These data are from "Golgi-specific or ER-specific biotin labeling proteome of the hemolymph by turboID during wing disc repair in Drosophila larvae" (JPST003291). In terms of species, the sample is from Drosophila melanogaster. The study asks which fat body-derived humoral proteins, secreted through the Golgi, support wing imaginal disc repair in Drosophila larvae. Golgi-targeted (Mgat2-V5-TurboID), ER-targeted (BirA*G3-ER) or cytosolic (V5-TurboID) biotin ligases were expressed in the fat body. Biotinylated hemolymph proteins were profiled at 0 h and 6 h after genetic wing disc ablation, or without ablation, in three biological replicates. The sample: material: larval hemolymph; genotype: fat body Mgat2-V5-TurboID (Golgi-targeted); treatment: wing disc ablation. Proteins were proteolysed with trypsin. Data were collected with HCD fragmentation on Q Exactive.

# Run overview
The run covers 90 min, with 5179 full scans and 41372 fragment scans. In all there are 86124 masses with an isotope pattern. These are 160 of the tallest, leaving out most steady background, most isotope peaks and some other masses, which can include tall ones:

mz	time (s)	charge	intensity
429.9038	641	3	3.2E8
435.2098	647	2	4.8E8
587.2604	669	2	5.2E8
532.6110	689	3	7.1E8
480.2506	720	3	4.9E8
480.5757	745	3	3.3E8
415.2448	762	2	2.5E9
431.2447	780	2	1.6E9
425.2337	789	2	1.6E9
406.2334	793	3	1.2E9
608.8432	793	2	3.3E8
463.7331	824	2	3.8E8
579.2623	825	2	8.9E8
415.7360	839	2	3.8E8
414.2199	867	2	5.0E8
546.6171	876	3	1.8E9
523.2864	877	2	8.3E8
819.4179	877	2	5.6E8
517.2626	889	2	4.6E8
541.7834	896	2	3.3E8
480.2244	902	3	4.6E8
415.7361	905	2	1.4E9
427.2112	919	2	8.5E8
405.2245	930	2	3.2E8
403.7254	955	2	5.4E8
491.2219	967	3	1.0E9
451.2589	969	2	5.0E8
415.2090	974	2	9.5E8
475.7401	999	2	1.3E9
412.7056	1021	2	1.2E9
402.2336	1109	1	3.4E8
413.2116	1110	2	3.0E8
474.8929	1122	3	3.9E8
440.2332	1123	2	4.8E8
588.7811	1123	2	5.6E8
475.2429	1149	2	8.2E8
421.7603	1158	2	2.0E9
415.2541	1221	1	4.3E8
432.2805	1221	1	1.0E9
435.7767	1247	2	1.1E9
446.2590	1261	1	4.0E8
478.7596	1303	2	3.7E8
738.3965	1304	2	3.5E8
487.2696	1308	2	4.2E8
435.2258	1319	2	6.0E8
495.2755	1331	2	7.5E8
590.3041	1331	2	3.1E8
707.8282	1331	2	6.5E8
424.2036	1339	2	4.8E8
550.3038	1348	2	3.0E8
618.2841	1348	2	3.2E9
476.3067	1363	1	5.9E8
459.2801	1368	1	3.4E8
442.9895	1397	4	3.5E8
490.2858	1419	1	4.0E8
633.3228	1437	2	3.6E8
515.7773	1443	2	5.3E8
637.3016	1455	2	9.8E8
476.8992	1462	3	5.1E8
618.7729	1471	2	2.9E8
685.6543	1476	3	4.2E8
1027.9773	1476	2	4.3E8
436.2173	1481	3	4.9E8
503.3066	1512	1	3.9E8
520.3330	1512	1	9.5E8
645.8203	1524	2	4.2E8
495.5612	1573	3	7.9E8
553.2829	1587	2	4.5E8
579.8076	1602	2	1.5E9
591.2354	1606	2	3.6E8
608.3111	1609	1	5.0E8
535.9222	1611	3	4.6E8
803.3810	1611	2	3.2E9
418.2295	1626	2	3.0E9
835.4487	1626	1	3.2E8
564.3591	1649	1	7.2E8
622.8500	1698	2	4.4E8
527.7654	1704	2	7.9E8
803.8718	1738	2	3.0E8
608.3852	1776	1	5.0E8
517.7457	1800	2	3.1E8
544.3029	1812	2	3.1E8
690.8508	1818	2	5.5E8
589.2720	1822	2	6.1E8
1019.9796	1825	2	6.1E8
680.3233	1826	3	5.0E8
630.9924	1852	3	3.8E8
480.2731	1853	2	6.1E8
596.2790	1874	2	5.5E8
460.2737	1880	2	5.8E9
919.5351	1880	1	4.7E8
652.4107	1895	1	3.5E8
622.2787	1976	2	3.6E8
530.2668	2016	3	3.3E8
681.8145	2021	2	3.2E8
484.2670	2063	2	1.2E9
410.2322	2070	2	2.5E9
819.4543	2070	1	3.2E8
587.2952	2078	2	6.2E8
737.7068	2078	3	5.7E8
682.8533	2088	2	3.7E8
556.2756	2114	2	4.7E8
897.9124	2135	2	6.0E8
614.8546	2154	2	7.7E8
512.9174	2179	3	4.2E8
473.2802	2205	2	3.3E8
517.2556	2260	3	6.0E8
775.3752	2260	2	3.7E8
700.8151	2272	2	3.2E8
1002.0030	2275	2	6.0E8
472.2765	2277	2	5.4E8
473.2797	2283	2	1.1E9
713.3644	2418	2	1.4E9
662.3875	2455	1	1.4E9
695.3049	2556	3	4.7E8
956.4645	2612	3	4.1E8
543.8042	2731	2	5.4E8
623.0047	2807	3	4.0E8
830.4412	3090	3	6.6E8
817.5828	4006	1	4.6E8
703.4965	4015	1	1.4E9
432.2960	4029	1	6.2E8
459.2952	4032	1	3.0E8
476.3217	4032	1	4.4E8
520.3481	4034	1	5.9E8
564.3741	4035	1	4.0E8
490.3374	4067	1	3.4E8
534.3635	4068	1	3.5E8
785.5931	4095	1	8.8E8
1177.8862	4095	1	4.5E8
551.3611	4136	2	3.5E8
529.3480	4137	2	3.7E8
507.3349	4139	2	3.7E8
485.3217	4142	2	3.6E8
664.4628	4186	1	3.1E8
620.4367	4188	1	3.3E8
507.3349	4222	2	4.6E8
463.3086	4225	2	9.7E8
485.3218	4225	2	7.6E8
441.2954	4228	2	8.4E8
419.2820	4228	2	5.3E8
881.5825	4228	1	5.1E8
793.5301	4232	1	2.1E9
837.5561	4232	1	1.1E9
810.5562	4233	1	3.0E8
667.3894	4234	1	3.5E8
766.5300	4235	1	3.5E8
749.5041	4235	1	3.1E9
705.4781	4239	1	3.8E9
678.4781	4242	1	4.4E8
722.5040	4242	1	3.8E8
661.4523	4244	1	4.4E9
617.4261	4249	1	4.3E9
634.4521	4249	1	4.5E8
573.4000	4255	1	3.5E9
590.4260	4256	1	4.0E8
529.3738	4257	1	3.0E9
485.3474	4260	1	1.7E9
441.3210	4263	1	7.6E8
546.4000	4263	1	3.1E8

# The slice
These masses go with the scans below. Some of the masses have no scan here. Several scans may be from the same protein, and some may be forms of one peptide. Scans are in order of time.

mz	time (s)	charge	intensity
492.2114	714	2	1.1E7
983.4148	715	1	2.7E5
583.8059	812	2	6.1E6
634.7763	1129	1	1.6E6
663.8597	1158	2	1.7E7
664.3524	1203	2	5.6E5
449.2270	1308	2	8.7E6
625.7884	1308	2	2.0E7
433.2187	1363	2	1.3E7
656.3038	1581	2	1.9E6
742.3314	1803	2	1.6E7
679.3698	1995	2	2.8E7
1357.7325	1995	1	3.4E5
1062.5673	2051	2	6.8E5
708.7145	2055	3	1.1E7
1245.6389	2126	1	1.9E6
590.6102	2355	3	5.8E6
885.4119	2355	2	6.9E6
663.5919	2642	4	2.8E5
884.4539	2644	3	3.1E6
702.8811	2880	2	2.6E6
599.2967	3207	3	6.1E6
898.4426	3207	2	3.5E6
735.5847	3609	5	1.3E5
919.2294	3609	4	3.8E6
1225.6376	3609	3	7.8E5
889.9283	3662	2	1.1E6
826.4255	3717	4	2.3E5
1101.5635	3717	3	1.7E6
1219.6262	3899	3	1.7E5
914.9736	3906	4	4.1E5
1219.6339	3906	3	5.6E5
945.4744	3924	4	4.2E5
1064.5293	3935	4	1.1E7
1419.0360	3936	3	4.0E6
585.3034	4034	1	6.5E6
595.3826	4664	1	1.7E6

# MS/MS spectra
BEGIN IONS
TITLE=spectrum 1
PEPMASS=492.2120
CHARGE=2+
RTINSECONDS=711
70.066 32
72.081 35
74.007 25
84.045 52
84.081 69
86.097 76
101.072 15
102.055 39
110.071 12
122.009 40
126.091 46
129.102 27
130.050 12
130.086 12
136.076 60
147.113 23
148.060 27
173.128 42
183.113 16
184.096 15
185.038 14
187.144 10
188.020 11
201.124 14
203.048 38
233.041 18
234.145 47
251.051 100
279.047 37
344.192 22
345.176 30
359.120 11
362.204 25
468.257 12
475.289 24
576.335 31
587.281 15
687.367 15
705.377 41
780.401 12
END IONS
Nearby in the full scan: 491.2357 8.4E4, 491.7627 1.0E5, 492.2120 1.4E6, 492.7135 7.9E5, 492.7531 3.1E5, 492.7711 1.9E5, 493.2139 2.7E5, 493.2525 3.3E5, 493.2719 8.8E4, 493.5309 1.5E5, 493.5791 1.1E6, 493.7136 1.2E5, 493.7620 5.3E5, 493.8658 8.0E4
Proposed sequence: C[+45.9877]EETLQSK, strong
Marked peaks: a2 251.051, L/I immonium 86.097, K-NH3 immonium 84.081, E-H2O immonium 84.045, y2 234.145, y6 705.377, a1 122.009, E immonium 102.055, b2 279.047, y5 576.335, y3-NH3 345.176, y1-H2O 129.102, y3 362.204, y4 475.289, y1 147.113, y3-H2O 344.192, y6-H2O 687.367, Q immonium 101.072, y1-NH3 130.086

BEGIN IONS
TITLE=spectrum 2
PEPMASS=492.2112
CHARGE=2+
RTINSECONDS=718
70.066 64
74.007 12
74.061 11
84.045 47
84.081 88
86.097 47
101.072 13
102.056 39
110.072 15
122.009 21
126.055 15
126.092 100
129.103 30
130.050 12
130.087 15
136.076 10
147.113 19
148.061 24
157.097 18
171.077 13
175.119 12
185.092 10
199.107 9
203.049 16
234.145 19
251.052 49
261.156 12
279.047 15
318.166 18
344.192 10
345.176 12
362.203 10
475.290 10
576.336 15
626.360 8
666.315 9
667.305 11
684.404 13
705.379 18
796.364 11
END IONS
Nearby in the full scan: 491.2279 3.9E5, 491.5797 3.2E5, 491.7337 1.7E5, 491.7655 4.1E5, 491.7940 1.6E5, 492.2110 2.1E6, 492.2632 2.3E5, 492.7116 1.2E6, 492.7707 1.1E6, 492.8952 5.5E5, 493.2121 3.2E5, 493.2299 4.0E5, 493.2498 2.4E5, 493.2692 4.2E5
Same precursor as scan 1 and at about the same time. Shared peaks include that scan's b2, y1, y2, y3, y4, y5 and y6.
Proposed sequence: C[+45.9877]EETLQSK, strong
Marked peaks: K-NH3 immonium 84.081, a2 251.052, E-H2O immonium 84.045, L/I immonium 86.097, E immonium 102.056, y1-H2O 129.103, a1 122.009, y1 147.113, y2 234.145, y6 705.379, y5 576.336, y1-NH3 130.087, b2 279.047, Q immonium 101.072, y3-NH3 345.176, T immonium 74.061, y3-H2O 344.192, y4 475.290, y3 362.203

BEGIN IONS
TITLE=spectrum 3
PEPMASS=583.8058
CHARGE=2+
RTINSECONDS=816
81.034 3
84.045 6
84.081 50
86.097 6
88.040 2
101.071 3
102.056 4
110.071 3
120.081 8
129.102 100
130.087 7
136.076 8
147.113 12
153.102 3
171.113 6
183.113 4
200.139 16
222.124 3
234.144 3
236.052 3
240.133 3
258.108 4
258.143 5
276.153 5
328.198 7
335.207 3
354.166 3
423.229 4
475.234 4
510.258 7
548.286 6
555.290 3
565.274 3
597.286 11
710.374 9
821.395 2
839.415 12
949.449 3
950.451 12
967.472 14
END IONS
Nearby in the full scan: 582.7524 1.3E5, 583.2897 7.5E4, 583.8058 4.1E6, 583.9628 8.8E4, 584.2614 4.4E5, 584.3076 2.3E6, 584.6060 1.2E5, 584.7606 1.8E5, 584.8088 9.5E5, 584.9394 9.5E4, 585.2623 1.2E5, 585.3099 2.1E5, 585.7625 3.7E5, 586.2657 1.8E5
Proposed sequence: AKQELSSFEK, very strong
Marked peaks: y1-H2O 129.102, K-NH3 immonium 84.081, b2 200.139, y8 967.472, y1 147.113, y8-NH3 950.451, y7 839.415, y5 597.286, y6 710.374, F immonium 120.081, y4 510.258, y1-NH3 130.087, b3 328.198, y9 2+ 548.286, L/I immonium 86.097, E-H2O immonium 84.045, y2-H2O 258.143, y2 276.153, b2-NH3 183.113, y8-H2O 2+ 475.234, E immonium 102.056, internal QE 258.108, Q immonium 101.071

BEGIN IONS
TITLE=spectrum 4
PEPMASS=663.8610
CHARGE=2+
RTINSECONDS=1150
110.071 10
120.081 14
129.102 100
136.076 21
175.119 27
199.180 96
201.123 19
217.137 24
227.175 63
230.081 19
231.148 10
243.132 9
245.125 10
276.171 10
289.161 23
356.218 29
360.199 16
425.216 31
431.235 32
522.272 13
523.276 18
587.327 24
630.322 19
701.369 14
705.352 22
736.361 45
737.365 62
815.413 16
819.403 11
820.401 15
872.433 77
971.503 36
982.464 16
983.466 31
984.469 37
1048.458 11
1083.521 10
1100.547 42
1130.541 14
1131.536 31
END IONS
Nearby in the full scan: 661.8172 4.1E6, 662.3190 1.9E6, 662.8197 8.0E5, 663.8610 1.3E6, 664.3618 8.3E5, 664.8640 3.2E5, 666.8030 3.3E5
Proposed sequence: LIEVGNNGVAAGGR, very strong
Marked peaks: a2 199.180, y10 872.433, b2 227.175, y12 1100.547, y11 971.503, y5 431.235, b3 356.218, y1 175.119, y7 587.327, y3 289.161, y9 815.413, y4 360.199, y8 701.369, y12-NH3 1083.521, internal IE 243.132

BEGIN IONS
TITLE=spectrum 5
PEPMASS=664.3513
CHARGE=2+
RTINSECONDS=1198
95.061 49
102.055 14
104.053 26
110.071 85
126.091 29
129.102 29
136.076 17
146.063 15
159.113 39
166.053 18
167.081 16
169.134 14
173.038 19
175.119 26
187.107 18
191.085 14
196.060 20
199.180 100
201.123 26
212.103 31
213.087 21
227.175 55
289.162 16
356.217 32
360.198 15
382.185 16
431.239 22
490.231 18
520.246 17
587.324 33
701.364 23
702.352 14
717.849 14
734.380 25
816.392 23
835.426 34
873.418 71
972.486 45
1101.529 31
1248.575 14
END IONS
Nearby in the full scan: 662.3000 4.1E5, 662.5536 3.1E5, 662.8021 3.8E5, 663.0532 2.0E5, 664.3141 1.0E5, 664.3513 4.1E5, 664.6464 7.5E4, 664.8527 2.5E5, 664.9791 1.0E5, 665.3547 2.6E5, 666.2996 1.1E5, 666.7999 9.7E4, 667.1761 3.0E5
Relative to scan 4, this peptide measures about 0.98 Da heavier. The peaks in common include that scan's b2, b3, y1, y3, y4, y5 and y7. Moved by the same mass: scan 4's y8 to 702.352, y9 to 816.392, y10 to 873.418, y11 to 972.486, y12 to 1101.529.
Proposed sequence: LIEVGNN[Deamidated]GVAAGGR, strong / LIEVGN[Deamidated]NGVAAGGR, very weak
Positional isomers that this scan does not fully resolve.
Marked peaks for the first candidate: a2 199.180, y10 873.418, b2 227.175, y11 972.486, y7 587.324, b3 356.217, y12 1101.529, y1 175.119, y9 816.392, y5 431.239, y3 289.162, y4 360.198, E immonium 102.055, y8 702.352

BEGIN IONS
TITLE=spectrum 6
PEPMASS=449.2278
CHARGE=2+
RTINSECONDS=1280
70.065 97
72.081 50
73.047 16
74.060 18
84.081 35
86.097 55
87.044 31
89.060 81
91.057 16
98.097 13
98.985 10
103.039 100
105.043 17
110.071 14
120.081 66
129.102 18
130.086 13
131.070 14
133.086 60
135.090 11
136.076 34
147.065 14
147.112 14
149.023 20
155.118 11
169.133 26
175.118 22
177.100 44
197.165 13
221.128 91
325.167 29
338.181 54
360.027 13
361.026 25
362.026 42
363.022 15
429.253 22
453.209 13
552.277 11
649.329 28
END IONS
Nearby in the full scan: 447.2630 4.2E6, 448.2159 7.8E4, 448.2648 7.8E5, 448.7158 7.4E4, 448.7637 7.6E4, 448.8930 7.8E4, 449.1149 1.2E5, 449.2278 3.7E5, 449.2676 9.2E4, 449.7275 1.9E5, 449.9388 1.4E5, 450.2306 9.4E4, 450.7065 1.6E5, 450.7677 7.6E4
Proposed sequence: TFPVDYR, very strong
Marked peaks: P immonium 70.065, a2 221.128, F immonium 120.081, y2 338.181, V immonium 72.081, Y immonium 136.076, y5 2+ 325.167, y5 649.329, y1 175.118, a1 74.060, y3 453.209, y4 552.277

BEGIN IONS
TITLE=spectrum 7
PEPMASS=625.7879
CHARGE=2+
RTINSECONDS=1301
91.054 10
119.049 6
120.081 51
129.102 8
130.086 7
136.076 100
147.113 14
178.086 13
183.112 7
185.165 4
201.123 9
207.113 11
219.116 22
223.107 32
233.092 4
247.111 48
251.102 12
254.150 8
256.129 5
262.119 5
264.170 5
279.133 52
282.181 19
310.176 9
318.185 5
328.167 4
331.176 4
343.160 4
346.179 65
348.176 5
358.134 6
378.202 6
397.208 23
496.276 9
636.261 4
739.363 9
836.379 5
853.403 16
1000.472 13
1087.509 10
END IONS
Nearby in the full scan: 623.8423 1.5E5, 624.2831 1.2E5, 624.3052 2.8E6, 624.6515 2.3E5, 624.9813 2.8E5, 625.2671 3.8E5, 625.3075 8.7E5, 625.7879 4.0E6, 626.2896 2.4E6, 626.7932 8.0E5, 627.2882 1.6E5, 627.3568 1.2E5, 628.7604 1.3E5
Proposed sequence: YSFNNEVSYK, very strong
Marked peaks: Y immonium 136.076, F immonium 120.081, a2 223.107, y3 397.208, y7 853.403, y1 147.113, y8 1000.472, b2 251.102, y9 1087.509, y6 739.363, y4 496.276, y2 310.176, y1-H2O 129.102, y1-NH3 130.086, internal NNE 358.134, y7-NH3 836.379, internal FN 262.119, b2-H2O 233.092, internal NEV 343.160

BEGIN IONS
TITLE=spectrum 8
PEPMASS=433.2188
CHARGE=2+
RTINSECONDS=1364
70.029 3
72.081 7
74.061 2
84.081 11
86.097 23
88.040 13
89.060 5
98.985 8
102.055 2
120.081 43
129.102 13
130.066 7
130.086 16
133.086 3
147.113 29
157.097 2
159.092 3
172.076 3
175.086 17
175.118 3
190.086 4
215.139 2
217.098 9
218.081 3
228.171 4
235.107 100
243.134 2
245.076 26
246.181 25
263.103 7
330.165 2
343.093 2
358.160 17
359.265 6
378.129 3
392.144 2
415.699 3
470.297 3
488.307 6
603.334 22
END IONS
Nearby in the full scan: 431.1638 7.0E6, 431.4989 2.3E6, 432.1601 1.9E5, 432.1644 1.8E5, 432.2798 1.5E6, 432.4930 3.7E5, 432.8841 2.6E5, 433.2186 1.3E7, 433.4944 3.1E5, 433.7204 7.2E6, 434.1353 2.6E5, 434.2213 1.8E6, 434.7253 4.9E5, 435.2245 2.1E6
Proposed sequence: DFDEIVK, very strong
Marked peaks: a2 235.107, F immonium 120.081, y1 147.113, internal DE 245.076, y2 246.181, L/I immonium 86.097, y5 603.334, internal DEI 358.160, y1-NH3 130.086, y1-H2O 129.102, a1 88.040, K-NH3 immonium 84.081, V immonium 72.081, b2 263.103, y4 488.307, y3 359.265, y2-H2O 228.171, b3 378.129, y4-H2O 470.297, internal EI 243.134, internal FDE 392.144, E immonium 102.055, internal EI-CO 215.139

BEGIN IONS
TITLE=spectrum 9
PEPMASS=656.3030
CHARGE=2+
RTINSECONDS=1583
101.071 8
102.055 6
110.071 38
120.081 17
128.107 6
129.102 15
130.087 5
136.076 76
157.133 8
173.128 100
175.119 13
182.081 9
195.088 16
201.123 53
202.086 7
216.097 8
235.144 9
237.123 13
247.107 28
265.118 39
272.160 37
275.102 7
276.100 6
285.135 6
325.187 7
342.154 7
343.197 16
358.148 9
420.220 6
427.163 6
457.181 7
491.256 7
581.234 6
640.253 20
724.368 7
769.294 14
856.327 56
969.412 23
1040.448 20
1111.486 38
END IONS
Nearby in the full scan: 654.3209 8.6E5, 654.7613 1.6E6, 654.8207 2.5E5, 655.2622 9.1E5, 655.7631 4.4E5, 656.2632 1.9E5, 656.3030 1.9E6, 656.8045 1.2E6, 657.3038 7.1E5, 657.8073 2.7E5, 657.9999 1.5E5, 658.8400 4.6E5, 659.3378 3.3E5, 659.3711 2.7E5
Proposed sequence: TVAALSEC[+45.9877]ASTGR, strong
Marked peaks: a2 173.128, y8 856.327, b2 201.123, y11 1111.486, b3 272.160, y9 969.412, y6 640.253, y10 1040.448, b4 343.197, y7 769.294, y1 175.119, y5 491.256, b4-H2O 325.187, y4 420.220, E immonium 102.055

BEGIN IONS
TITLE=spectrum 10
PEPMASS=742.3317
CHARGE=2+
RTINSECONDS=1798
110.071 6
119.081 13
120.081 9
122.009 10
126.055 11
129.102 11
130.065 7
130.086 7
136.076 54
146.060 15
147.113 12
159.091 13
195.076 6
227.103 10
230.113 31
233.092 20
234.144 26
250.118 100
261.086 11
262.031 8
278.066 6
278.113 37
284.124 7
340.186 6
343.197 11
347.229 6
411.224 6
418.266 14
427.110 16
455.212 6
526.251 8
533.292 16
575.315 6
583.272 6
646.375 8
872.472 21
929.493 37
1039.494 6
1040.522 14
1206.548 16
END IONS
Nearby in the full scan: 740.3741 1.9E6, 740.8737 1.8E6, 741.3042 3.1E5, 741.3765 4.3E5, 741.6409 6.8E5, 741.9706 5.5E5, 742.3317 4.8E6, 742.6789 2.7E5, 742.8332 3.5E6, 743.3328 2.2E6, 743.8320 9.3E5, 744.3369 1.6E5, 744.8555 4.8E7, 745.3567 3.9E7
Proposed sequence: NYC[+45.9877]QGPEIDAISK, strong
Marked peaks: a2 250.118, Y immonium 136.076, y9 929.493, b2 278.113, y2 234.144, y8 872.472, y11 1206.548, y5 533.292, b3 427.110, y10-NH3 1040.522, y4 418.266, y1 147.113, b2-NH3 261.086, y1-H2O 129.102, internal PE 227.103, y6 646.375, internal PEIDA 526.251, y1-NH3 130.086, internal GPE 284.124, y3 347.229, internal PEID 455.212, internal PEI 340.186

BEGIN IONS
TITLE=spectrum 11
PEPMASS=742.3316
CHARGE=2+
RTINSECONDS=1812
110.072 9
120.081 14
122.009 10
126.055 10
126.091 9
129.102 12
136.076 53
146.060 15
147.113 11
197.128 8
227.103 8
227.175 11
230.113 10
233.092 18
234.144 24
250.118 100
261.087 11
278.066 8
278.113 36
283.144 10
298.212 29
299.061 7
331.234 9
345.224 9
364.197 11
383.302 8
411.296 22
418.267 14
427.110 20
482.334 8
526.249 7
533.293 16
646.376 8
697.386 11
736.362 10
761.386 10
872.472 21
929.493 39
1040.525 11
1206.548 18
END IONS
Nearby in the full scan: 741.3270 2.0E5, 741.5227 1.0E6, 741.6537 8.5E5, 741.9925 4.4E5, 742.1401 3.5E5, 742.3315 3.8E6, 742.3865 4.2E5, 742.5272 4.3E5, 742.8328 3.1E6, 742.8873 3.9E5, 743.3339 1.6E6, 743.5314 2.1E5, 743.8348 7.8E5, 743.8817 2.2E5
Same precursor as scan 10 and at about the same time. Recurring here: scan 10's y1, y2, y4, y5, y6, y8, y9 and y11.
Proposed sequence: NYC[+45.9877]QGPEIDAISK, strong
Marked peaks: a2 250.118, Y immonium 136.076, y9 929.493, b2 278.113, y2 234.144, y8 872.472, b3 427.110, y11 1206.548, y5 533.293, y4 418.267, y1-H2O 129.102, y10-NH3 1040.525, b2-NH3 261.087, y1 147.113, internal PE 227.103, y6 646.376, internal PEIDA 526.249

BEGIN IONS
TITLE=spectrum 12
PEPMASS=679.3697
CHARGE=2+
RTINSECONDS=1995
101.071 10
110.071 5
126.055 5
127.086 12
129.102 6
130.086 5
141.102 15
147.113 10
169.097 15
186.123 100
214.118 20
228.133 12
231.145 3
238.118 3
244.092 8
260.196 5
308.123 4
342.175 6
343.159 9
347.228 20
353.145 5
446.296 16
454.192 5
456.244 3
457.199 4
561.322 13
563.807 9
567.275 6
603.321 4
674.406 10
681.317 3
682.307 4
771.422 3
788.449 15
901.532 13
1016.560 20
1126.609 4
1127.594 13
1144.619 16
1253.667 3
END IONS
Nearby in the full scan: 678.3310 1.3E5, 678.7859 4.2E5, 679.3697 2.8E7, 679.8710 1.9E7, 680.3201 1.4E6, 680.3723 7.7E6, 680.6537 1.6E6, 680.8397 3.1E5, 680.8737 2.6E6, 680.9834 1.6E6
Proposed sequence: NVQDLNLDVSLK, very strong
Marked peaks: a2 186.123, y3 347.228, y9 1016.560, b2 214.118, y4 446.296, y10 1144.619, y7 788.449, y10-NH3 1127.594, y8 901.532, y5 561.322, internal VQ 228.133, Q immonium 101.071, y1 147.113, y6 674.406, y10-H2O 2+ 563.807, internal VQD 343.159, internal QD 244.092, b3 342.175, y1-H2O 129.102, y2 260.196, y1-NH3 130.086, y10-H2O 1126.609, b4 457.199, internal VQDL 456.244, y7-NH3 771.422

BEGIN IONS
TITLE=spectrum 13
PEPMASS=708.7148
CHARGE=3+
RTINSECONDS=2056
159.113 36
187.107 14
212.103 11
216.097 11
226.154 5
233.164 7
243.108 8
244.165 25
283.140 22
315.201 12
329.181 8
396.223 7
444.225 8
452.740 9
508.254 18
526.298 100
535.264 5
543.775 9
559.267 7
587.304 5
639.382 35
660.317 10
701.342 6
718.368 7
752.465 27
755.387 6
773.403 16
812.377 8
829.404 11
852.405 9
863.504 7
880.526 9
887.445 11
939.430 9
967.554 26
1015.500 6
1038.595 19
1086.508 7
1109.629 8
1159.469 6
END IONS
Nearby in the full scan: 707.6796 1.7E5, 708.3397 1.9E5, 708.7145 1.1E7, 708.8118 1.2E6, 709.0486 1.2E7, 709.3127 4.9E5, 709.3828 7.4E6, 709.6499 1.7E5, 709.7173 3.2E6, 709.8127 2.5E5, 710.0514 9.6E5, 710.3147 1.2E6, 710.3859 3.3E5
Proposed sequence: SVDKETLNQAASQLLPNAPK, very strong
Marked peaks: y5 526.298, a2 159.113, y6 639.382, y7 752.465, y9 967.554, y2 244.165, internal PNA 283.140, y10 1038.595, b9 2+ 508.254, b7 773.403, b2 187.107, y3 315.201, internal SQ 216.097, internal PN 212.103, b8 887.445, b6 660.317, b10 2+ 543.775, y8 880.526, y11 1109.629, internal TLN 329.181, internal NQ 243.108, b8 2+ 444.225, y8-NH3 863.504, internal LPNA 396.223, b5 559.267, b9 1015.500, b7-H2O 755.387, b10-NH3 2+ 535.264, y2-H2O 226.154

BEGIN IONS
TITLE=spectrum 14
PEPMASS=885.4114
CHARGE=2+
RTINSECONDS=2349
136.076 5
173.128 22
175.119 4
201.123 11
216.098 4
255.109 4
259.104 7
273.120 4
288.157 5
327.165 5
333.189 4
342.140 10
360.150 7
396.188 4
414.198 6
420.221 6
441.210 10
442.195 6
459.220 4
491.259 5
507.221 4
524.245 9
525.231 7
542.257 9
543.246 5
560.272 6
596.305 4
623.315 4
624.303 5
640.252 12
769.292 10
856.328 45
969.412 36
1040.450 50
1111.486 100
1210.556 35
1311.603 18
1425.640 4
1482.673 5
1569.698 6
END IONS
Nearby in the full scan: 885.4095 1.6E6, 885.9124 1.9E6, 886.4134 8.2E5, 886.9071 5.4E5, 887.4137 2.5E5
Relative to scan 9, this peptide measures about 458.22 Da heavier. The peaks in common include scan 9's y4, y5, y6, y7, y8, y9, y10 and y11.
Proposed sequence: SLSGNTVAALSEC[+45.9877]ASTGR, strong
Marked peaks: y11 1111.486, y10 1040.450, y8 856.328, y9 969.412, y12 1210.556, a2 173.128, y13 1311.603, y6 640.252, b2 201.123, b5-H2O 441.210, y7 769.292, b6-H2O 542.257, internal SGNT 360.150, internal SGN 259.104, b5-NH3 442.195, y16 1569.698, y4 420.221, b6 560.272, b6-NH3 543.246, y15 1482.673, b4-H2O 327.165, y5 491.259, b3 288.157, y1 175.119, y14 1425.640, internal NT 216.098, internal GNT 273.120, internal GNT-H2O 255.109, b5 459.220, y3 333.189

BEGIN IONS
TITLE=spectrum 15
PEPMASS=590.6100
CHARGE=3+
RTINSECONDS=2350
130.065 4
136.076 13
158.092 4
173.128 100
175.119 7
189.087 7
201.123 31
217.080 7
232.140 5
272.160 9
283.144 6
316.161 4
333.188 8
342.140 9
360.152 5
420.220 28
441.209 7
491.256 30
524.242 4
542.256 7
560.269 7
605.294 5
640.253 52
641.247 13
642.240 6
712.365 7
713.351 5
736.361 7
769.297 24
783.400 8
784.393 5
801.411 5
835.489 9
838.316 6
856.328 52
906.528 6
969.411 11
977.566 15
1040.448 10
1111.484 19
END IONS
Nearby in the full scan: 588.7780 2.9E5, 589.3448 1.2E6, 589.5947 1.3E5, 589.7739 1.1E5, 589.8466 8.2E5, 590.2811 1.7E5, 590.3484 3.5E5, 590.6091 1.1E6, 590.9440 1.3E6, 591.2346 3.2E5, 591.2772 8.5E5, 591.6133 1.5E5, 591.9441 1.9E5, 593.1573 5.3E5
The same neutral mass as scan 14, in a different charge state and at about the same time. Shared peaks include that scan's y4, y5, y6, y7, y8, y9, y10 and y11.
Proposed sequence: SLSGNTVAALSEC[+45.9877]ASTGR, strong
Marked peaks: a2 173.128, y8 856.328, y6 640.253, b2 201.123, y5 491.256, y4 420.220, y7 769.297, y11 1111.484, y9 969.411, y10 1040.448, b9-H2O 783.400, y3 333.188, y1 175.119, internal ST 189.087, internal SE 217.080, b5-H2O 441.209, b8-H2O 712.365, b6-H2O 542.256, b6 560.269, y8-H2O 838.316, b9 801.411, y2 232.140, b8-NH3 713.351, internal SGNT 360.152, y3-NH3 316.161, y1-NH3 158.092
Probably co-isolated: SIAAYDIALLK/2 at m/z 589.34, with b3 272.160, y7 835.489, y8 906.528, y9 977.566

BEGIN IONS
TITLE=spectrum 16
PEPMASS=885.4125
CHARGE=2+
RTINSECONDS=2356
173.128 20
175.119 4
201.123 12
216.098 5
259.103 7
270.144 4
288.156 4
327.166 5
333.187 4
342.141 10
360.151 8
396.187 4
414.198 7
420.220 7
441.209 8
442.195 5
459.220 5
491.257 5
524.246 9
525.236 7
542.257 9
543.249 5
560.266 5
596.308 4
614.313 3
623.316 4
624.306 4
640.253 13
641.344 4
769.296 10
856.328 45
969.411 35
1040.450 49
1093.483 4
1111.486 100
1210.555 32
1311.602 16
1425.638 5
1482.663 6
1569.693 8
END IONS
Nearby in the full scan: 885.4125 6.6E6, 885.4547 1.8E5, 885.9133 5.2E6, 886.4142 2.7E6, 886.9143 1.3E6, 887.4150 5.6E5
The same precursor as scan 14 and at about the same time. Shared peaks include scan 14's y9, y10, y11, y12, y13, y14, y15 and y16.
Proposed sequence: SLSGNTVAALSEC[+45.9877]ASTGR, strong
Marked peaks: y11 1111.486, y10 1040.450, y8 856.328, y9 969.411, y12 1210.555, a2 173.128, y13 1311.602, y6 640.253, b2 201.123, y7 769.296, b6-H2O 542.257, b5-H2O 441.209, internal SGNT 360.151, y16 1569.693, internal SGN 259.103, y4 420.220, y15 1482.663, b5-NH3 442.195, b6 560.266, b5 459.220, internal NT 216.098, b4-H2O 327.166, y5 491.257, y14 1425.638, y3 333.187, y11-H2O 1093.483, y1 175.119, b3 288.156, b3-H2O 270.144

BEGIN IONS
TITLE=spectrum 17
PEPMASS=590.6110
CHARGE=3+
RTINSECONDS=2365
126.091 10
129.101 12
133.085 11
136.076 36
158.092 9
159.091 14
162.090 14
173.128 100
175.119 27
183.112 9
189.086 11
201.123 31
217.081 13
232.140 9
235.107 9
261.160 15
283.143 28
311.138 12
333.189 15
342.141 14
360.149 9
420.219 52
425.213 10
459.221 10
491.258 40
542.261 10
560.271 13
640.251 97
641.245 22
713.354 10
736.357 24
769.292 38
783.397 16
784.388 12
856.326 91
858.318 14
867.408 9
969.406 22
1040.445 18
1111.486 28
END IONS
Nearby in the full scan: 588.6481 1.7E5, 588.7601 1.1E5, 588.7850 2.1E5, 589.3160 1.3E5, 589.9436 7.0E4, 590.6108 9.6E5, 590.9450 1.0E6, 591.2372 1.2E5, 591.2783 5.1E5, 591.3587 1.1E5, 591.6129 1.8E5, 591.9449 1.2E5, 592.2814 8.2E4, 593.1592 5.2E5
Same neutral mass as scan 16, in a different charge state and at about the same time. Shared peaks include that scan's y4, y5, y6, y7, y8, y9, y10 and y11.
Proposed sequence: SLSGNTVAALSEC[+45.9877]ASTGR, strong
Marked peaks: a2 173.128, y6 640.251, y8 856.326, y4 420.219, y5 491.258, y7 769.292, b2 201.123, y11 1111.486, y1 175.119, y9 969.406, y10 1040.445, b9-H2O 783.397, y3 333.189, b6 560.271, internal SE 217.081, b9-NH3 784.388, internal ST 189.086, b5 459.221, b6-H2O 542.261, b8-NH3 713.354, y1-NH3 158.092, b2-H2O 183.112, internal SGNT 360.149, y2 232.140

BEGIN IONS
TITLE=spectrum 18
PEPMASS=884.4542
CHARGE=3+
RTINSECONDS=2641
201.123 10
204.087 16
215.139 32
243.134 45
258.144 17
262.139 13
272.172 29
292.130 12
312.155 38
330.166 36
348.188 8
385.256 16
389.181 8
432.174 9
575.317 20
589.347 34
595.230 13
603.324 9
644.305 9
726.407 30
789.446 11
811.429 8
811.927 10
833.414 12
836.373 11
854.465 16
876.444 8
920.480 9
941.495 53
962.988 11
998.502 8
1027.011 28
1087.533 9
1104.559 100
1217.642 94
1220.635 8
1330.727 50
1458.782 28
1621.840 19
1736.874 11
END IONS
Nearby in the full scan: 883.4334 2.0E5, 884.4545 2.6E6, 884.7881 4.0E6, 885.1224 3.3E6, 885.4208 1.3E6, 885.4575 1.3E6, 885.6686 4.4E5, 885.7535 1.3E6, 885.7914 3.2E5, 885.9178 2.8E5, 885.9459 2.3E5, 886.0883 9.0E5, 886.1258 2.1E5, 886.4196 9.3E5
Proposed sequence: LESLGVGASTDYQIIYSQHGFLPR, very strong
Marked peaks: y9 1104.559, y10 1217.642, y8 941.495, y11 1330.727, b2 243.134, b3-H2O 312.155, b3 330.166, y5 589.347, a2 215.139, y6 726.407, y2 272.172, y12 1458.782, y18 2+ 1027.011, y13 1621.840, internal SLG 258.144, y7 854.465, y3 385.256, internal YQ 292.130, y16 2+ 962.988, y14 1736.874, internal SL 201.123, y13 2+ 13C 811.927, y9-NH3 1087.533, y13 2+ 811.429, y17 2+ 998.502

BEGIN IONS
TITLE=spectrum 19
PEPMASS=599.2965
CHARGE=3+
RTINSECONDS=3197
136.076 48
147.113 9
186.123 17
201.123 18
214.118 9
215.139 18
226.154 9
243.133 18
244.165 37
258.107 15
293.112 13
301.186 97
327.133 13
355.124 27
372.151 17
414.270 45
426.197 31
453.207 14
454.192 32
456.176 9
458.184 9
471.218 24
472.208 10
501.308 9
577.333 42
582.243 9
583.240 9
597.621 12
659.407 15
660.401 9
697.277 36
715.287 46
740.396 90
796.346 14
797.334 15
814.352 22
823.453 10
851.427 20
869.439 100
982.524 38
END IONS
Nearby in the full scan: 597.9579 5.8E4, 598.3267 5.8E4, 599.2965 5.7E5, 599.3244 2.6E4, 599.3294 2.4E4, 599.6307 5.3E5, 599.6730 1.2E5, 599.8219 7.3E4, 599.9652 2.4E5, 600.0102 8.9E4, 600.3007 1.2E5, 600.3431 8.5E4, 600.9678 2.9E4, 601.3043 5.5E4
Proposed sequence: QENVEDVLEYYLGPK, very strong
Marked peaks: y7 869.439, y3 301.186, y6 740.396, Y immonium 136.076, b6 715.287, y4 414.270, y5 577.333, y8 982.524, y2 244.165, b6-H2O 697.277, b4-NH3 454.192, b3-NH3 355.124, b4 471.218, b7 814.352, y7-H2O 851.427, internal LE-CO 215.139, internal LE 243.133, b3 372.151, internal NV-CO 186.123, b2 258.107, b7-NH3 797.334, b7-H2O 796.346, b4-H2O 453.207, internal EY 293.112, internal YY 327.133, b5-NH3 583.240, internal EYY 456.176, y1 147.113, internal NV 214.118, internal NVED 458.184, y2-H2O 226.154

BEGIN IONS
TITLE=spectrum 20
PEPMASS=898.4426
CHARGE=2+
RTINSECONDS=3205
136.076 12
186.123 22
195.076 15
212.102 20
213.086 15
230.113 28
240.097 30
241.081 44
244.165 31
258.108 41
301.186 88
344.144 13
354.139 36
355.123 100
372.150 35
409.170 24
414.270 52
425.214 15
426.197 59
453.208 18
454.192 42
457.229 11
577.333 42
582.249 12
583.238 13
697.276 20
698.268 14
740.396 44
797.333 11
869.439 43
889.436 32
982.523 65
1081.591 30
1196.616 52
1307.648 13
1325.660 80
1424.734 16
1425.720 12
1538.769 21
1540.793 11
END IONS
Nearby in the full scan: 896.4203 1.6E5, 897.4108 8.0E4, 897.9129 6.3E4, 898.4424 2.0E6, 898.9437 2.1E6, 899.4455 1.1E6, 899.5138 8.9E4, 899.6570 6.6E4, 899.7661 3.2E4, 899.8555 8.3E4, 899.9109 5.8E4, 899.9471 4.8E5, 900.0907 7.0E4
The same neutral mass as scan 19, in a different charge state and at about the same time. Shared peaks include that scan's b3, y2, y3, y4, y5, y6, y7 and y8.
Proposed sequence: QENVEDVLEYYLGPK, very strong
Marked peaks: b3-NH3 355.123, y3 301.186, y11 1325.660, y8 982.523, y10 1196.616, y4 414.270, y6 740.396, b2-NH3 241.081, y7 869.439, y5 577.333, b4-NH3 454.192, b2 258.108, b3-H2O 354.139, b3 372.150, precursor-H2O 2+ 889.436, y2 244.165, y9 1081.591, b2-H2O 240.097, a2 230.113, y13 1538.769, b6-H2O 697.276, b4-H2O 453.208, y12 1424.734, b6-NH3 698.268, internal VED 344.144, y11-H2O 1307.648, b5-NH3 583.238, Y immonium 136.076, b5-H2O 582.249, internal EDVL 457.229, b7-NH3 797.333

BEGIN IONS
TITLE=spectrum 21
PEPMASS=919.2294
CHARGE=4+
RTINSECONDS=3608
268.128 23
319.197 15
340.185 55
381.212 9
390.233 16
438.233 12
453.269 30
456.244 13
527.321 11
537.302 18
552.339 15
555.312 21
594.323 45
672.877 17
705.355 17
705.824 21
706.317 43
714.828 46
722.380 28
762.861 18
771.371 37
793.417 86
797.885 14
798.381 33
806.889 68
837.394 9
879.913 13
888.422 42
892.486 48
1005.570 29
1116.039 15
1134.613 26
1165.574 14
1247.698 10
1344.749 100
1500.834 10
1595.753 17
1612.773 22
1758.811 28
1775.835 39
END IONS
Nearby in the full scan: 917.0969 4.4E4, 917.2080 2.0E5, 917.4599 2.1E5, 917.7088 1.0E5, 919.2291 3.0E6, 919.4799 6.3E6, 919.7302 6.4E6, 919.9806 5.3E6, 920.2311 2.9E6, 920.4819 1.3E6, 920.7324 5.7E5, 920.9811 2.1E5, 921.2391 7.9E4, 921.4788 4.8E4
Proposed sequence: QFSSHHLFLDTDLAYPTSIGVPLELVAQGFAATK, very strong
Marked peaks: y13 1344.749, y8 793.417, b14 2+ 806.889, internal PLE 340.185, y9 892.486, b12 2+ 714.828, y6 594.323, b15 2+ 888.422, b15 1775.835, b13 2+ 771.371, b14-NH3 2+ 798.381, internal PLEL 453.269, y10 1005.570, y7 722.380, b15-NH3 1758.811, y11 1134.613, b14 1612.773, internal PTSIGV 555.312, b12-H2O 2+ 705.824, b13-NH3 2+ 762.861, y5 537.302, b14-NH3 1595.753, y7-NH3 705.355, y13 2+ 672.877, y4 390.233, internal PLELV 552.339, b20 2+ 1116.039, y3 319.197, b14-H2O 2+ 797.885, b21 2+ 1165.574, b15-NH3 2+ 879.913, internal PTSIG 456.244, y9-NH3 2+ 438.233, y15 1500.834, y12 1247.698, b7 837.394

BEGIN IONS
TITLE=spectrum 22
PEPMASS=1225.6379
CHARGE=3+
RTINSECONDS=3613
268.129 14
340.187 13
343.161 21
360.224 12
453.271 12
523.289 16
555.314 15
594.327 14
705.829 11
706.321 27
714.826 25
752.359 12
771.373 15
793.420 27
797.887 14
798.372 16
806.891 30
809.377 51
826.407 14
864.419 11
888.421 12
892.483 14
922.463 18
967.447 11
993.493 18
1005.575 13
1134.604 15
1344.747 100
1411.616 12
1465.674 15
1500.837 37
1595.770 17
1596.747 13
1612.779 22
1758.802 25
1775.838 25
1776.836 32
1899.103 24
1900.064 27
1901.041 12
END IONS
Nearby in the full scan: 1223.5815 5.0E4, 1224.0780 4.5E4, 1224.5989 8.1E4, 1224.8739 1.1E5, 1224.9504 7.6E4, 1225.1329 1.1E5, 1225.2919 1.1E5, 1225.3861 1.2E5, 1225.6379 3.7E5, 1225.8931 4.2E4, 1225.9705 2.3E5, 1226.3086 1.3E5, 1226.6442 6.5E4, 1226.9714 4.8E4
Proposed sequence: QFSSHHLFLDTDLAYPTSIGVPLELVAQGFAATK as its M+1 isotope, strong
Marked peaks: y13 1344.747, y15 1500.837, b15 13C 1776.836, b14 2+ 806.891, b12-NH3 2+ 706.321, y8 793.420, b12 2+ 714.826, b15 1775.838, b15-NH3 1758.802, b14 1612.779, b14-NH3 1595.770, b14-NH3 2+ 798.372, y11 1134.604, internal PTSIGV 555.314, b13 2+ 771.373, y6 594.327, y9 892.483, b14-H2O 2+ 797.887, y10 1005.575, internal PLE 340.187, b15 2+ 888.421, internal PLEL 453.271, b12-NH3 1411.616, b12-H2O 2+ 705.829, b8-NH3 967.447

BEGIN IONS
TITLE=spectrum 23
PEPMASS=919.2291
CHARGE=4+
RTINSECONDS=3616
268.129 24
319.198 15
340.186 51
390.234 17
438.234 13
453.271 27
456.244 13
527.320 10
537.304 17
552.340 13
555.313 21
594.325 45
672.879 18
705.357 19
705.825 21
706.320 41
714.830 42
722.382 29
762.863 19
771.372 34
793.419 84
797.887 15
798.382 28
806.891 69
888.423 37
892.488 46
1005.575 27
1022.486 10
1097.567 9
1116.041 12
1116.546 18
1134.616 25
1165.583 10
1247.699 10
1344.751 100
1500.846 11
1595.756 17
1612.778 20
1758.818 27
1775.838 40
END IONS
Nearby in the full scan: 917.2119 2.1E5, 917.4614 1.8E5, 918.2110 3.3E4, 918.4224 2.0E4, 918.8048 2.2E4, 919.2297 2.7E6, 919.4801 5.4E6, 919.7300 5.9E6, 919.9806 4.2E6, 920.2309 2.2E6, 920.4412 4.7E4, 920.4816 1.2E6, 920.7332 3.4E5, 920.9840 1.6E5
Same precursor as scan 21 and at about the same time. Recurring here: that scan's y8, y9, y10, y11, y12, y13, y13 2+ and y15.
Proposed sequence: QFSSHHLFLDTDLAYPTSIGVPLELVAQGFAATK, very strong
Marked peaks: y13 1344.751, y8 793.419, b14 2+ 806.891, internal PLE 340.186, y9 892.488, y6 594.325, b12 2+ 714.830, b15 1775.838, b15 2+ 888.423, b13 2+ 771.372, y7 722.382, b14-NH3 2+ 798.382, internal PLEL 453.271, b15-NH3 1758.818, y10 1005.575, y11 1134.616, b12-H2O 2+ 705.825, internal PTSIGV 555.313, b14 1612.778, b13-NH3 2+ 762.863, y7-NH3 705.357, b20 2+ 13C 1116.546, y13 2+ 672.879, y5 537.304, b14-NH3 1595.756, y4 390.234, y3 319.198, b14-H2O 2+ 797.887, y9-NH3 2+ 438.234, internal PLELV 552.340, internal PTSIG 456.244, b20 2+ 1116.041, y15 1500.846, y12 1247.699, b21 2+ 1165.583

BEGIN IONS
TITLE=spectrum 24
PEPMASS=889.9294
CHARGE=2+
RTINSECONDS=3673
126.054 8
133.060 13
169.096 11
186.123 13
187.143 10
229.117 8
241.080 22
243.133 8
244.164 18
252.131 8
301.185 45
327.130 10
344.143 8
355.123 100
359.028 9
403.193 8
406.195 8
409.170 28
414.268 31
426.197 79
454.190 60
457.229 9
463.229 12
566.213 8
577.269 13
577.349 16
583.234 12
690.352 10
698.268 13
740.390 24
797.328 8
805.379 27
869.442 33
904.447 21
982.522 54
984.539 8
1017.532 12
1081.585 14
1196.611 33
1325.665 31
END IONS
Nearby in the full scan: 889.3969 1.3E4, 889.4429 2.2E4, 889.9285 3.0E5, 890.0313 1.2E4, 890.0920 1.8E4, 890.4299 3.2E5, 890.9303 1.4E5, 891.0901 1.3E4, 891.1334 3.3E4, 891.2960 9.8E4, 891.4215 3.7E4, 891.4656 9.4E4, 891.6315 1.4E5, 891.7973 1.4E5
Relative to scan 19, the neutral mass is about 17.02 Da lighter. The peaks in common include that scan's y2, y3, y4, y6, y7 and y8. Moved by the same mass: that scan's b2 to 241.080, b3 to 355.123, b4 to 454.190, b7 to 797.328.
Proposed sequence: [Gln->pyro-Glu]-QENVEDVLEYYLGPK, very strong
Marked peaks: b3 355.123, a4 426.197, b4 454.190, y8 982.522, y3 301.185, y7 869.442, y10 1196.611, y4 414.268, y11 1325.665, y6 740.390, b2 241.080, y2 244.164, y9 1081.585, b5 583.234, a3 327.130, internal EDVL 457.229, internal VE 229.117, b7 797.328, b5-NH3 566.213, internal VED 344.143, internal LEY 406.195, internal LE 243.133

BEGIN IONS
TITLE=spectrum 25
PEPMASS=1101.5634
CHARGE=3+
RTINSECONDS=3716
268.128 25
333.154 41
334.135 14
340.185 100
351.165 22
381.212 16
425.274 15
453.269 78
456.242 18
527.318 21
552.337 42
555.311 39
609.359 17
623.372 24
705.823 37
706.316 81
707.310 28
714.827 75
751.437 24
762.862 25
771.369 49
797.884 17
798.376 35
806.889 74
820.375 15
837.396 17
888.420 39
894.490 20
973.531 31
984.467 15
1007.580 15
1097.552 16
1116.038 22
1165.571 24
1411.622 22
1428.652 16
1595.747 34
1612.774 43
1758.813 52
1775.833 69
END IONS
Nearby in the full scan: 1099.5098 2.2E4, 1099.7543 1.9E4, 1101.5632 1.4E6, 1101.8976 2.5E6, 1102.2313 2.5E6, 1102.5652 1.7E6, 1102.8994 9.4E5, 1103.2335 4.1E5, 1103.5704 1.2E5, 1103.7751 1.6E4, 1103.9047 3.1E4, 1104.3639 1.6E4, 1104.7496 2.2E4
Relative to scan 23, the neutral mass is about 371.22 Da lighter. Recurring here: that scan's b12 2+, b13 2+, b14, b14 2+, b15, b15 2+, b20 2+ and b21 2+. Shifted by that mass: scan 23's y7 to 351.165 (y3 here), y13 to 973.531 (y9 here).
Proposed sequence: QFSSHHLFLDTDLAYPTSIGVPLELVAQGF, strong
Marked peaks: internal PLE 340.185, internal PLEL 453.269, b12 2+ 714.827, b14 2+ 806.889, b15 1775.833, b15-NH3 1758.813, b13 2+ 771.369, b14 1612.774, internal PLELV 552.337, y3-H2O 333.154, b15 2+ 888.420, internal PTSIGV 555.311, b12-H2O 2+ 705.823, b14-NH3 2+ 798.376, b14-NH3 1595.747, y9 973.531, b13-NH3 2+ 762.862, b21 2+ 1165.571, internal PLELVA 623.372, y3 351.165, b12-NH3 1411.622, b20 2+ 1116.038, internal PTSIG 456.242, b14-H2O 2+ 797.884, b7 837.396, b12 1428.652, b9 1097.552, b7-NH3 820.375, b8 984.467, y3-NH3 334.135

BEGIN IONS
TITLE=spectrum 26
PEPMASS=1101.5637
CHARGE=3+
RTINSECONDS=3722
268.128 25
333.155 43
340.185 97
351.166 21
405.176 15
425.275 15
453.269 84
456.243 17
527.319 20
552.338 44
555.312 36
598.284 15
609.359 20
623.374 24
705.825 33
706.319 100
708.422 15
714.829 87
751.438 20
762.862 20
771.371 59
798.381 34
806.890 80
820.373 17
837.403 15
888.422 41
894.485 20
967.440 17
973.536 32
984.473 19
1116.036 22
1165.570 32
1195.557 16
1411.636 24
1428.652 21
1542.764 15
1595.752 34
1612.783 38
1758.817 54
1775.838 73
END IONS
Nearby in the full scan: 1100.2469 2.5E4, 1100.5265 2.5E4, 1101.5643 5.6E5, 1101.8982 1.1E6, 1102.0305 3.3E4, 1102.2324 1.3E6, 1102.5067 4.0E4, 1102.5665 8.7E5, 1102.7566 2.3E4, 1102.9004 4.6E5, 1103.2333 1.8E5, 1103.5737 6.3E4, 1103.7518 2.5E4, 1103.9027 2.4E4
The same precursor as scan 25 and at about the same time. Shared peaks include scan 25's b14, b14 2+, b15, b15 2+, b20 2+, b21 2+, y3 and y9.
Proposed sequence: QFSSHHLFLDTDLAYPTSIGVPLELVAQGF, strong
Marked peaks: internal PLE 340.185, b12 2+ 714.829, internal PLEL 453.269, b14 2+ 806.890, b15 1775.838, b13 2+ 771.371, b15-NH3 1758.817, internal PLELV 552.338, y3-H2O 333.155, b15 2+ 888.422, b14 1612.783, internal PTSIGV 555.312, b14-NH3 1595.752, b14-NH3 2+ 798.381, b12-H2O 2+ 705.825, b21 2+ 1165.570, y9 973.536, internal PLELVA 623.374, b12-NH3 1411.636, b20 2+ 1116.036, y3 351.166, b12 1428.652, b13-NH3 2+ 762.862, b8 984.473, internal PTSIG 456.243, b7-NH3 820.373, b8-NH3 967.440, b10-NH3 1195.557, b7 837.403, y4-NH3 405.176, b10-NH3 2+ 598.284

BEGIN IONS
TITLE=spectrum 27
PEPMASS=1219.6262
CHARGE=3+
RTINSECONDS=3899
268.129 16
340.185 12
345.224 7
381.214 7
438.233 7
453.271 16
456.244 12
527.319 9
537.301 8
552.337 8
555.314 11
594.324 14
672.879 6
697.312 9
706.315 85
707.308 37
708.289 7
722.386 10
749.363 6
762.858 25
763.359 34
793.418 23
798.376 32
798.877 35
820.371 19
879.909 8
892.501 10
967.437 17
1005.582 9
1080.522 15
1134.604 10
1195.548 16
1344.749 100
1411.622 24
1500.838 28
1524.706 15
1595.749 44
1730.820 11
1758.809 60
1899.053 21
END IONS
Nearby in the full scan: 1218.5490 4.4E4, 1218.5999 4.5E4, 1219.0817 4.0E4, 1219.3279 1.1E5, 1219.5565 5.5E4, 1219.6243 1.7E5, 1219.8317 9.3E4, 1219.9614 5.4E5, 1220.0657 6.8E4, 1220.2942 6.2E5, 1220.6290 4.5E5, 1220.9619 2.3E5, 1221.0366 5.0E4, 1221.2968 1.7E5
Against scan 23, the neutral mass is about 17.03 Da lighter. The peaks in common include scan 23's y5, y6, y7, y8, y11, y13, y13 2+ and y15. Shifted by that mass, divided by the ion's charge: scan 23's b12 2+ to 706.315, b13 2+ to 762.858, b14 to 1595.749, b14 2+ to 798.376, b15 to 1758.809.
Proposed sequence: [Gln->pyro-Glu]-QFSSHHLFLDTDLAYPTSIGVPLELVAQGFAATK, very strong
Marked peaks: y13 1344.749, b12 2+ 706.315, b15 1758.809, b14 1595.749, b14 2+ 13C 798.877, b13 2+ 13C 763.359, b14 2+ 798.376, y15 1500.838, b13 2+ 762.858, b12 1411.622, y8 793.418, y19 1899.053, b7 820.371, b8 967.437, b10 1195.548, internal PLEL 453.271, b13 1524.706, b9 1080.522, y6 594.324, internal PLE 340.185, internal PTSIG 456.244, a15 1730.820, internal PTSIGV 555.314, y11 1134.604, y7 722.386, b12-H2O 2+ 697.312, internal PLELV 552.337, y5 537.301, b15 2+ 879.909, y9-NH3 2+ 438.233, y13 2+ 672.879

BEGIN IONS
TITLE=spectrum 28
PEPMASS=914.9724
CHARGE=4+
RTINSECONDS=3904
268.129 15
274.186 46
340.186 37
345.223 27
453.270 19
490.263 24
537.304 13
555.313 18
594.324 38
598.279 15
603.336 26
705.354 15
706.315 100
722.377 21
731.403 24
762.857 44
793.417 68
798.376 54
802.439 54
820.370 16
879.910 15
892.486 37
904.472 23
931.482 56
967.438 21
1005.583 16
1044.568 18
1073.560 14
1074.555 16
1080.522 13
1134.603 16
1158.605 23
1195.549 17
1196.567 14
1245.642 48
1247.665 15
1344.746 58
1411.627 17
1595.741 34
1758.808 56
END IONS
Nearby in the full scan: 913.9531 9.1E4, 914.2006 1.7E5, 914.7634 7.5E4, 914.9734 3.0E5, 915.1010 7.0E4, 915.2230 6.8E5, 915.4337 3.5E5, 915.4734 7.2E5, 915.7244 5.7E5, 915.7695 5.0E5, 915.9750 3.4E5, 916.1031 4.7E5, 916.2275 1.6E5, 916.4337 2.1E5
Same neutral mass as scan 27, at another charge and at about the same time. The peaks in common include that scan's b15, b15 2+, y5, y6, y7, y8, y11 and y13.
Proposed sequence: [Gln->pyro-Glu]-QFSSHHLFLDTDLAYPTSIGVPLELVAQGFAATK, strong
Marked peaks: b12 2+ 706.315, y8 793.417, y13 1344.746, b15 1758.808, b14 2+ 798.376, b13 2+ 762.857, y6 594.324, internal PLE 340.186, y9 892.486, b14 1595.741, y7 722.377, b8 967.438, internal PLEL 453.270, internal PTSIGV 555.313, b10 1195.549, b12 1411.627, b7 820.370, y11 1134.603, b10 2+ 598.279, b15 2+ 879.910, y7-NH3 705.354, b9 1080.522, y5 537.304

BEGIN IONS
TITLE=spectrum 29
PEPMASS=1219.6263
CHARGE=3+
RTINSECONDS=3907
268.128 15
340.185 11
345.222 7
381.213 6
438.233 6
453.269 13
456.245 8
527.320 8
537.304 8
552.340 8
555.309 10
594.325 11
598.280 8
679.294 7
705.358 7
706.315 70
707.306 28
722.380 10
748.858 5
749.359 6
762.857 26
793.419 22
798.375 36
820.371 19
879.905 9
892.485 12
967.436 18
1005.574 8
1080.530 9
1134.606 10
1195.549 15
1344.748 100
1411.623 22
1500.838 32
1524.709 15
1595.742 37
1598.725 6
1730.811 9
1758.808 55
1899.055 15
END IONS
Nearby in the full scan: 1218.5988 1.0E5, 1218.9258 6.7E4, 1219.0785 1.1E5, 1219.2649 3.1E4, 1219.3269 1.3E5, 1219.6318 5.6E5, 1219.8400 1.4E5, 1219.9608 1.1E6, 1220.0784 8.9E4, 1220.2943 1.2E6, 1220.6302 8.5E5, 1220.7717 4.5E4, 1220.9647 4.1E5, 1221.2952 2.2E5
The same precursor as scan 27 and at about the same time. The peaks in common include scan 27's y5, y6, y7, y8, y11, y13, y15 and y19.
Proposed sequence: [Gln->pyro-Glu]-QFSSHHLFLDTDLAYPTSIGVPLELVAQGFAATK, very strong
Marked peaks: y13 1344.748, b12 2+ 706.315, b15 1758.808, b14 1595.742, b14 2+ 798.375, y15 1500.838, b13 2+ 762.857, b12 1411.623, y8 793.419, b7 820.371, b8 967.436, b13 1524.709, y19 1899.055, b10 1195.549, internal PLEL 453.269, y9 892.485, y6 594.325, internal PLE 340.185, y11 1134.606, internal PTSIGV 555.309, y7 722.380, a15 1730.811, b15 2+ 879.905, b9 1080.530, y10 1005.574, y5 537.304, internal PTSIG 456.245, internal PLELV 552.340, b10 2+ 598.280, y7-NH3 705.358, y9-NH3 2+ 438.233

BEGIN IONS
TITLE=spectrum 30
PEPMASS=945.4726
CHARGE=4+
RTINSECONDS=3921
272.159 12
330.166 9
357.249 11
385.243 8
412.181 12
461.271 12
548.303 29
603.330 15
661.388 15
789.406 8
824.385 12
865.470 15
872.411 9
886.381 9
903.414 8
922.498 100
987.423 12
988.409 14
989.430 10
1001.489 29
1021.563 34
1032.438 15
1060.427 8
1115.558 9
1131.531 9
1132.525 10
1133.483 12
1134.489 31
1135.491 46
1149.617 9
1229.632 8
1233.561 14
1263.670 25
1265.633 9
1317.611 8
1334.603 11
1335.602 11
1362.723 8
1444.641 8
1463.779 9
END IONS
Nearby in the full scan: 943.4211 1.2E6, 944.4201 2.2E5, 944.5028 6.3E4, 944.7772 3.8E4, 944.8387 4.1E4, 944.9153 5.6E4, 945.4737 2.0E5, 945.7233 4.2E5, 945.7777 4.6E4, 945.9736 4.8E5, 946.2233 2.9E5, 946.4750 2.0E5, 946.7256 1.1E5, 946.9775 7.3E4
Proposed sequence: LSAISC[+45.9877]PNAEVANQISEIVNSETVNQVGGFISSNLK, strong
Marked peaks: y9 922.498, y10 1021.563, y5 548.303, y12 1263.670, b10 1032.438, y6 661.388, y8 865.470, y4 461.271, b3 272.159, internal PNAE 412.181, a4 357.249, b11 13C 1132.525, b11 1131.531, internal ISE 330.166, y11 1149.617, b9-NH3 886.381, y14 1463.779, y13 1362.723, b14 1444.641, b4 385.243, b9 903.414

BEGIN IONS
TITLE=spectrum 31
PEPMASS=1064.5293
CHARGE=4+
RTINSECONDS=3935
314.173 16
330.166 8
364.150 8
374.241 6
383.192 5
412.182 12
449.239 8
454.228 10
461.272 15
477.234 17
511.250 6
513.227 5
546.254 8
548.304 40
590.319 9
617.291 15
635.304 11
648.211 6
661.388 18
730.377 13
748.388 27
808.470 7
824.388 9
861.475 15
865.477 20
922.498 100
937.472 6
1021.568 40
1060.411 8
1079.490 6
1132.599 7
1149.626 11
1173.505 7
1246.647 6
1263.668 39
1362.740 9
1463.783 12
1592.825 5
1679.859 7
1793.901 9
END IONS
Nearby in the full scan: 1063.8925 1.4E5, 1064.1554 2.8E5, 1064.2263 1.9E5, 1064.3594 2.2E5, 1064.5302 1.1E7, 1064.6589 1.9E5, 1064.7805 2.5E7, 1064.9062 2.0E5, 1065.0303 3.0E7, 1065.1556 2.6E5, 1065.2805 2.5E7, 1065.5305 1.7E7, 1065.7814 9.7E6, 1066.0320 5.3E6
Against scan 30, the neutral mass is about 476.23 Da heavier. Recurring here: scan 30's y6, y8, y9, y10, y11, y12, y13 and y14. Shifted by that mass: that scan's b3 to 748.388 (b7 here), b4 to 861.475 (b8 here).
Proposed sequence: IEAYLSAISC[+45.9877]PNAEVANQISEIVNSETVNQVGGFISSNLK, strong
Marked peaks: y9 922.498, y5 548.304, y10 1021.568, y12 1263.668, b7 748.388, y8 865.477, y6 661.388, b4 477.234, b3 314.173, y4 461.272, b8 861.475, b7-H2O 730.377, internal PNAE 412.182, y14 1463.783, y11 1149.626, y13 1362.740, b5 590.319, y17 1793.901, a4 449.239, internal EAY 364.150, internal ISE 330.166, y11-NH3 1132.599, y16 1679.859, y12-NH3 1246.647, internal PNAEV 511.250, y3 374.241, b10-H2O 1079.490, y15 1592.825

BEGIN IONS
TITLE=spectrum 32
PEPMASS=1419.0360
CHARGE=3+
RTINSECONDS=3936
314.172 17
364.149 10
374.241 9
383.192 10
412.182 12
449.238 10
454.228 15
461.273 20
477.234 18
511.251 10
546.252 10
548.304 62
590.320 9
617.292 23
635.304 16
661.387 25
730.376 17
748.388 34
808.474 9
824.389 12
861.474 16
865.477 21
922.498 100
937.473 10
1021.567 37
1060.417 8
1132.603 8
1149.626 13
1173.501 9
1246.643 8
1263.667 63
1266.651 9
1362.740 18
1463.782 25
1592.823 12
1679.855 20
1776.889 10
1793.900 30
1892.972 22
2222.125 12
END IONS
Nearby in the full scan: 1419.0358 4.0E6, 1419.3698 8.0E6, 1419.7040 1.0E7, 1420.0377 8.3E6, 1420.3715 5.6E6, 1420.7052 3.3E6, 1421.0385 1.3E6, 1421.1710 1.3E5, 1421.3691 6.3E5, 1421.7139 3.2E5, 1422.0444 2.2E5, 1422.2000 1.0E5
The same neutral mass as scan 31, at another charge and at about the same time. Shared peaks include that scan's y10, y11, y12, y13, y14, y15, y16 and y17.
Proposed sequence: IEAYLSAISC[+45.9877]PNAEVANQISEIVNSETVNQVGGFISSNLK, strong
Marked peaks: y9 922.498, y12 1263.667, y5 548.304, y10 1021.567, b7 748.388, y17 1793.900, y6 661.387, y14 1463.782, y18 1892.972, y8 865.477, y4 461.273, y16 1679.855, y13 1362.740, b4 477.234, b3 314.172, b7-H2O 730.376, b8 861.474, y11 1149.626, internal PNAE 412.182, y15 1592.823, y21 2222.125, y17-NH3 1776.889, internal EAY 364.149, internal PNAEV 511.251, a4 449.238, y3 374.241, b5 590.320, y12-NH3 1246.643, y11-NH3 1132.603

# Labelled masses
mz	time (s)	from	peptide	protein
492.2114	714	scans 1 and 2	C[+45.9877]EETLQSK	apolpp
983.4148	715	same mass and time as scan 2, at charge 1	C[+45.9877]EETLQSK	apolpp
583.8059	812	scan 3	AKQELSSFEK	apolpp
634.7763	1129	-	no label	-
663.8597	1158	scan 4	LIEVGNNGVAAGGR	apolpp
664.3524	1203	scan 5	LIEVGNN[Deamidated]GVAAGGR (site uncertain)	apolpp
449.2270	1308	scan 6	TFPVDYR	apolpp
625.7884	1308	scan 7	YSFNNEVSYK	apolpp
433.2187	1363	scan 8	DFDEIVK	apolpp
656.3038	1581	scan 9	TVAALSEC[+45.9877]ASTGR	apolpp
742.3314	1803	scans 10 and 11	NYC[+45.9877]QGPEIDAISK	apolpp
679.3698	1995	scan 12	NVQDLNLDVSLK	apolpp
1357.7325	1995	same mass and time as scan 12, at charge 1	NVQDLNLDVSLK	apolpp
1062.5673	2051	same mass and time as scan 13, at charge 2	SVDKETLNQAASQLLPNAPK	apolpp
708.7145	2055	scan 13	SVDKETLNQAASQLLPNAPK	apolpp
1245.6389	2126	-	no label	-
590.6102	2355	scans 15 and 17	SLSGNTVAALSEC[+45.9877]ASTGR	apolpp
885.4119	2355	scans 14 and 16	SLSGNTVAALSEC[+45.9877]ASTGR	apolpp
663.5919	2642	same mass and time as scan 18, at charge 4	LESLGVGASTDYQIIYSQHGFLPR	apolpp
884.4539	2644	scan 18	LESLGVGASTDYQIIYSQHGFLPR	apolpp
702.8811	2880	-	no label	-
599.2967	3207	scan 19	QENVEDVLEYYLGPK	apolpp
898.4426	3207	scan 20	QENVEDVLEYYLGPK	apolpp
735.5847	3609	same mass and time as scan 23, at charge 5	QFSSHHLFLDTDLAYPTSIGVPLELVAQGFAATK	apolpp
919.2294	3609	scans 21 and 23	QFSSHHLFLDTDLAYPTSIGVPLELVAQGFAATK	apolpp
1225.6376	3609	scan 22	QFSSHHLFLDTDLAYPTSIGVPLELVAQGFAATK as its M+1 isotope	apolpp
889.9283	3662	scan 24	[Gln->pyro-Glu]-QENVEDVLEYYLGPK	apolpp
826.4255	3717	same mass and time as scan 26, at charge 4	QFSSHHLFLDTDLAYPTSIGVPLELVAQGF	apolpp
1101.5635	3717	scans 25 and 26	QFSSHHLFLDTDLAYPTSIGVPLELVAQGF	apolpp
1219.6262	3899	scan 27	[Gln->pyro-Glu]-QFSSHHLFLDTDLAYPTSIGVPLELVAQGFAATK	apolpp
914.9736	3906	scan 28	[Gln->pyro-Glu]-QFSSHHLFLDTDLAYPTSIGVPLELVAQGFAATK	apolpp
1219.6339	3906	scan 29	[Gln->pyro-Glu]-QFSSHHLFLDTDLAYPTSIGVPLELVAQGFAATK	apolpp
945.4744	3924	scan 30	LSAISC[+45.9877]PNAEVANQISEIVNSETVNQVGGFISSNLK	apolpp
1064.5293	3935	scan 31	IEAYLSAISC[+45.9877]PNAEVANQISEIVNSETVNQVGGFISSNLK	apolpp
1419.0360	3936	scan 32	IEAYLSAISC[+45.9877]PNAEVANQISEIVNSETVNQVGGFISSNLK	apolpp
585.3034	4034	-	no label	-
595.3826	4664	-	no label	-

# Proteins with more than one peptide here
- Scans 1, 2, 3, 4, 5, 6, 7, 8, 9, 10, 11, 12, 13, 14, 15, 16, 17, 18, 19, 20, 21, 22, 23, 24, 25, 26, 27, 28, 29, 30, 31 and 32: 17 peptides of Apolipophorins (apolpp, Q9V496). These scans cover residues 397-416, 433-445, 477-494, 511-518, 534-573, 598-604, 606-639, 663-677, 683-703, 726-737 and 770-813 of its 3351 residues.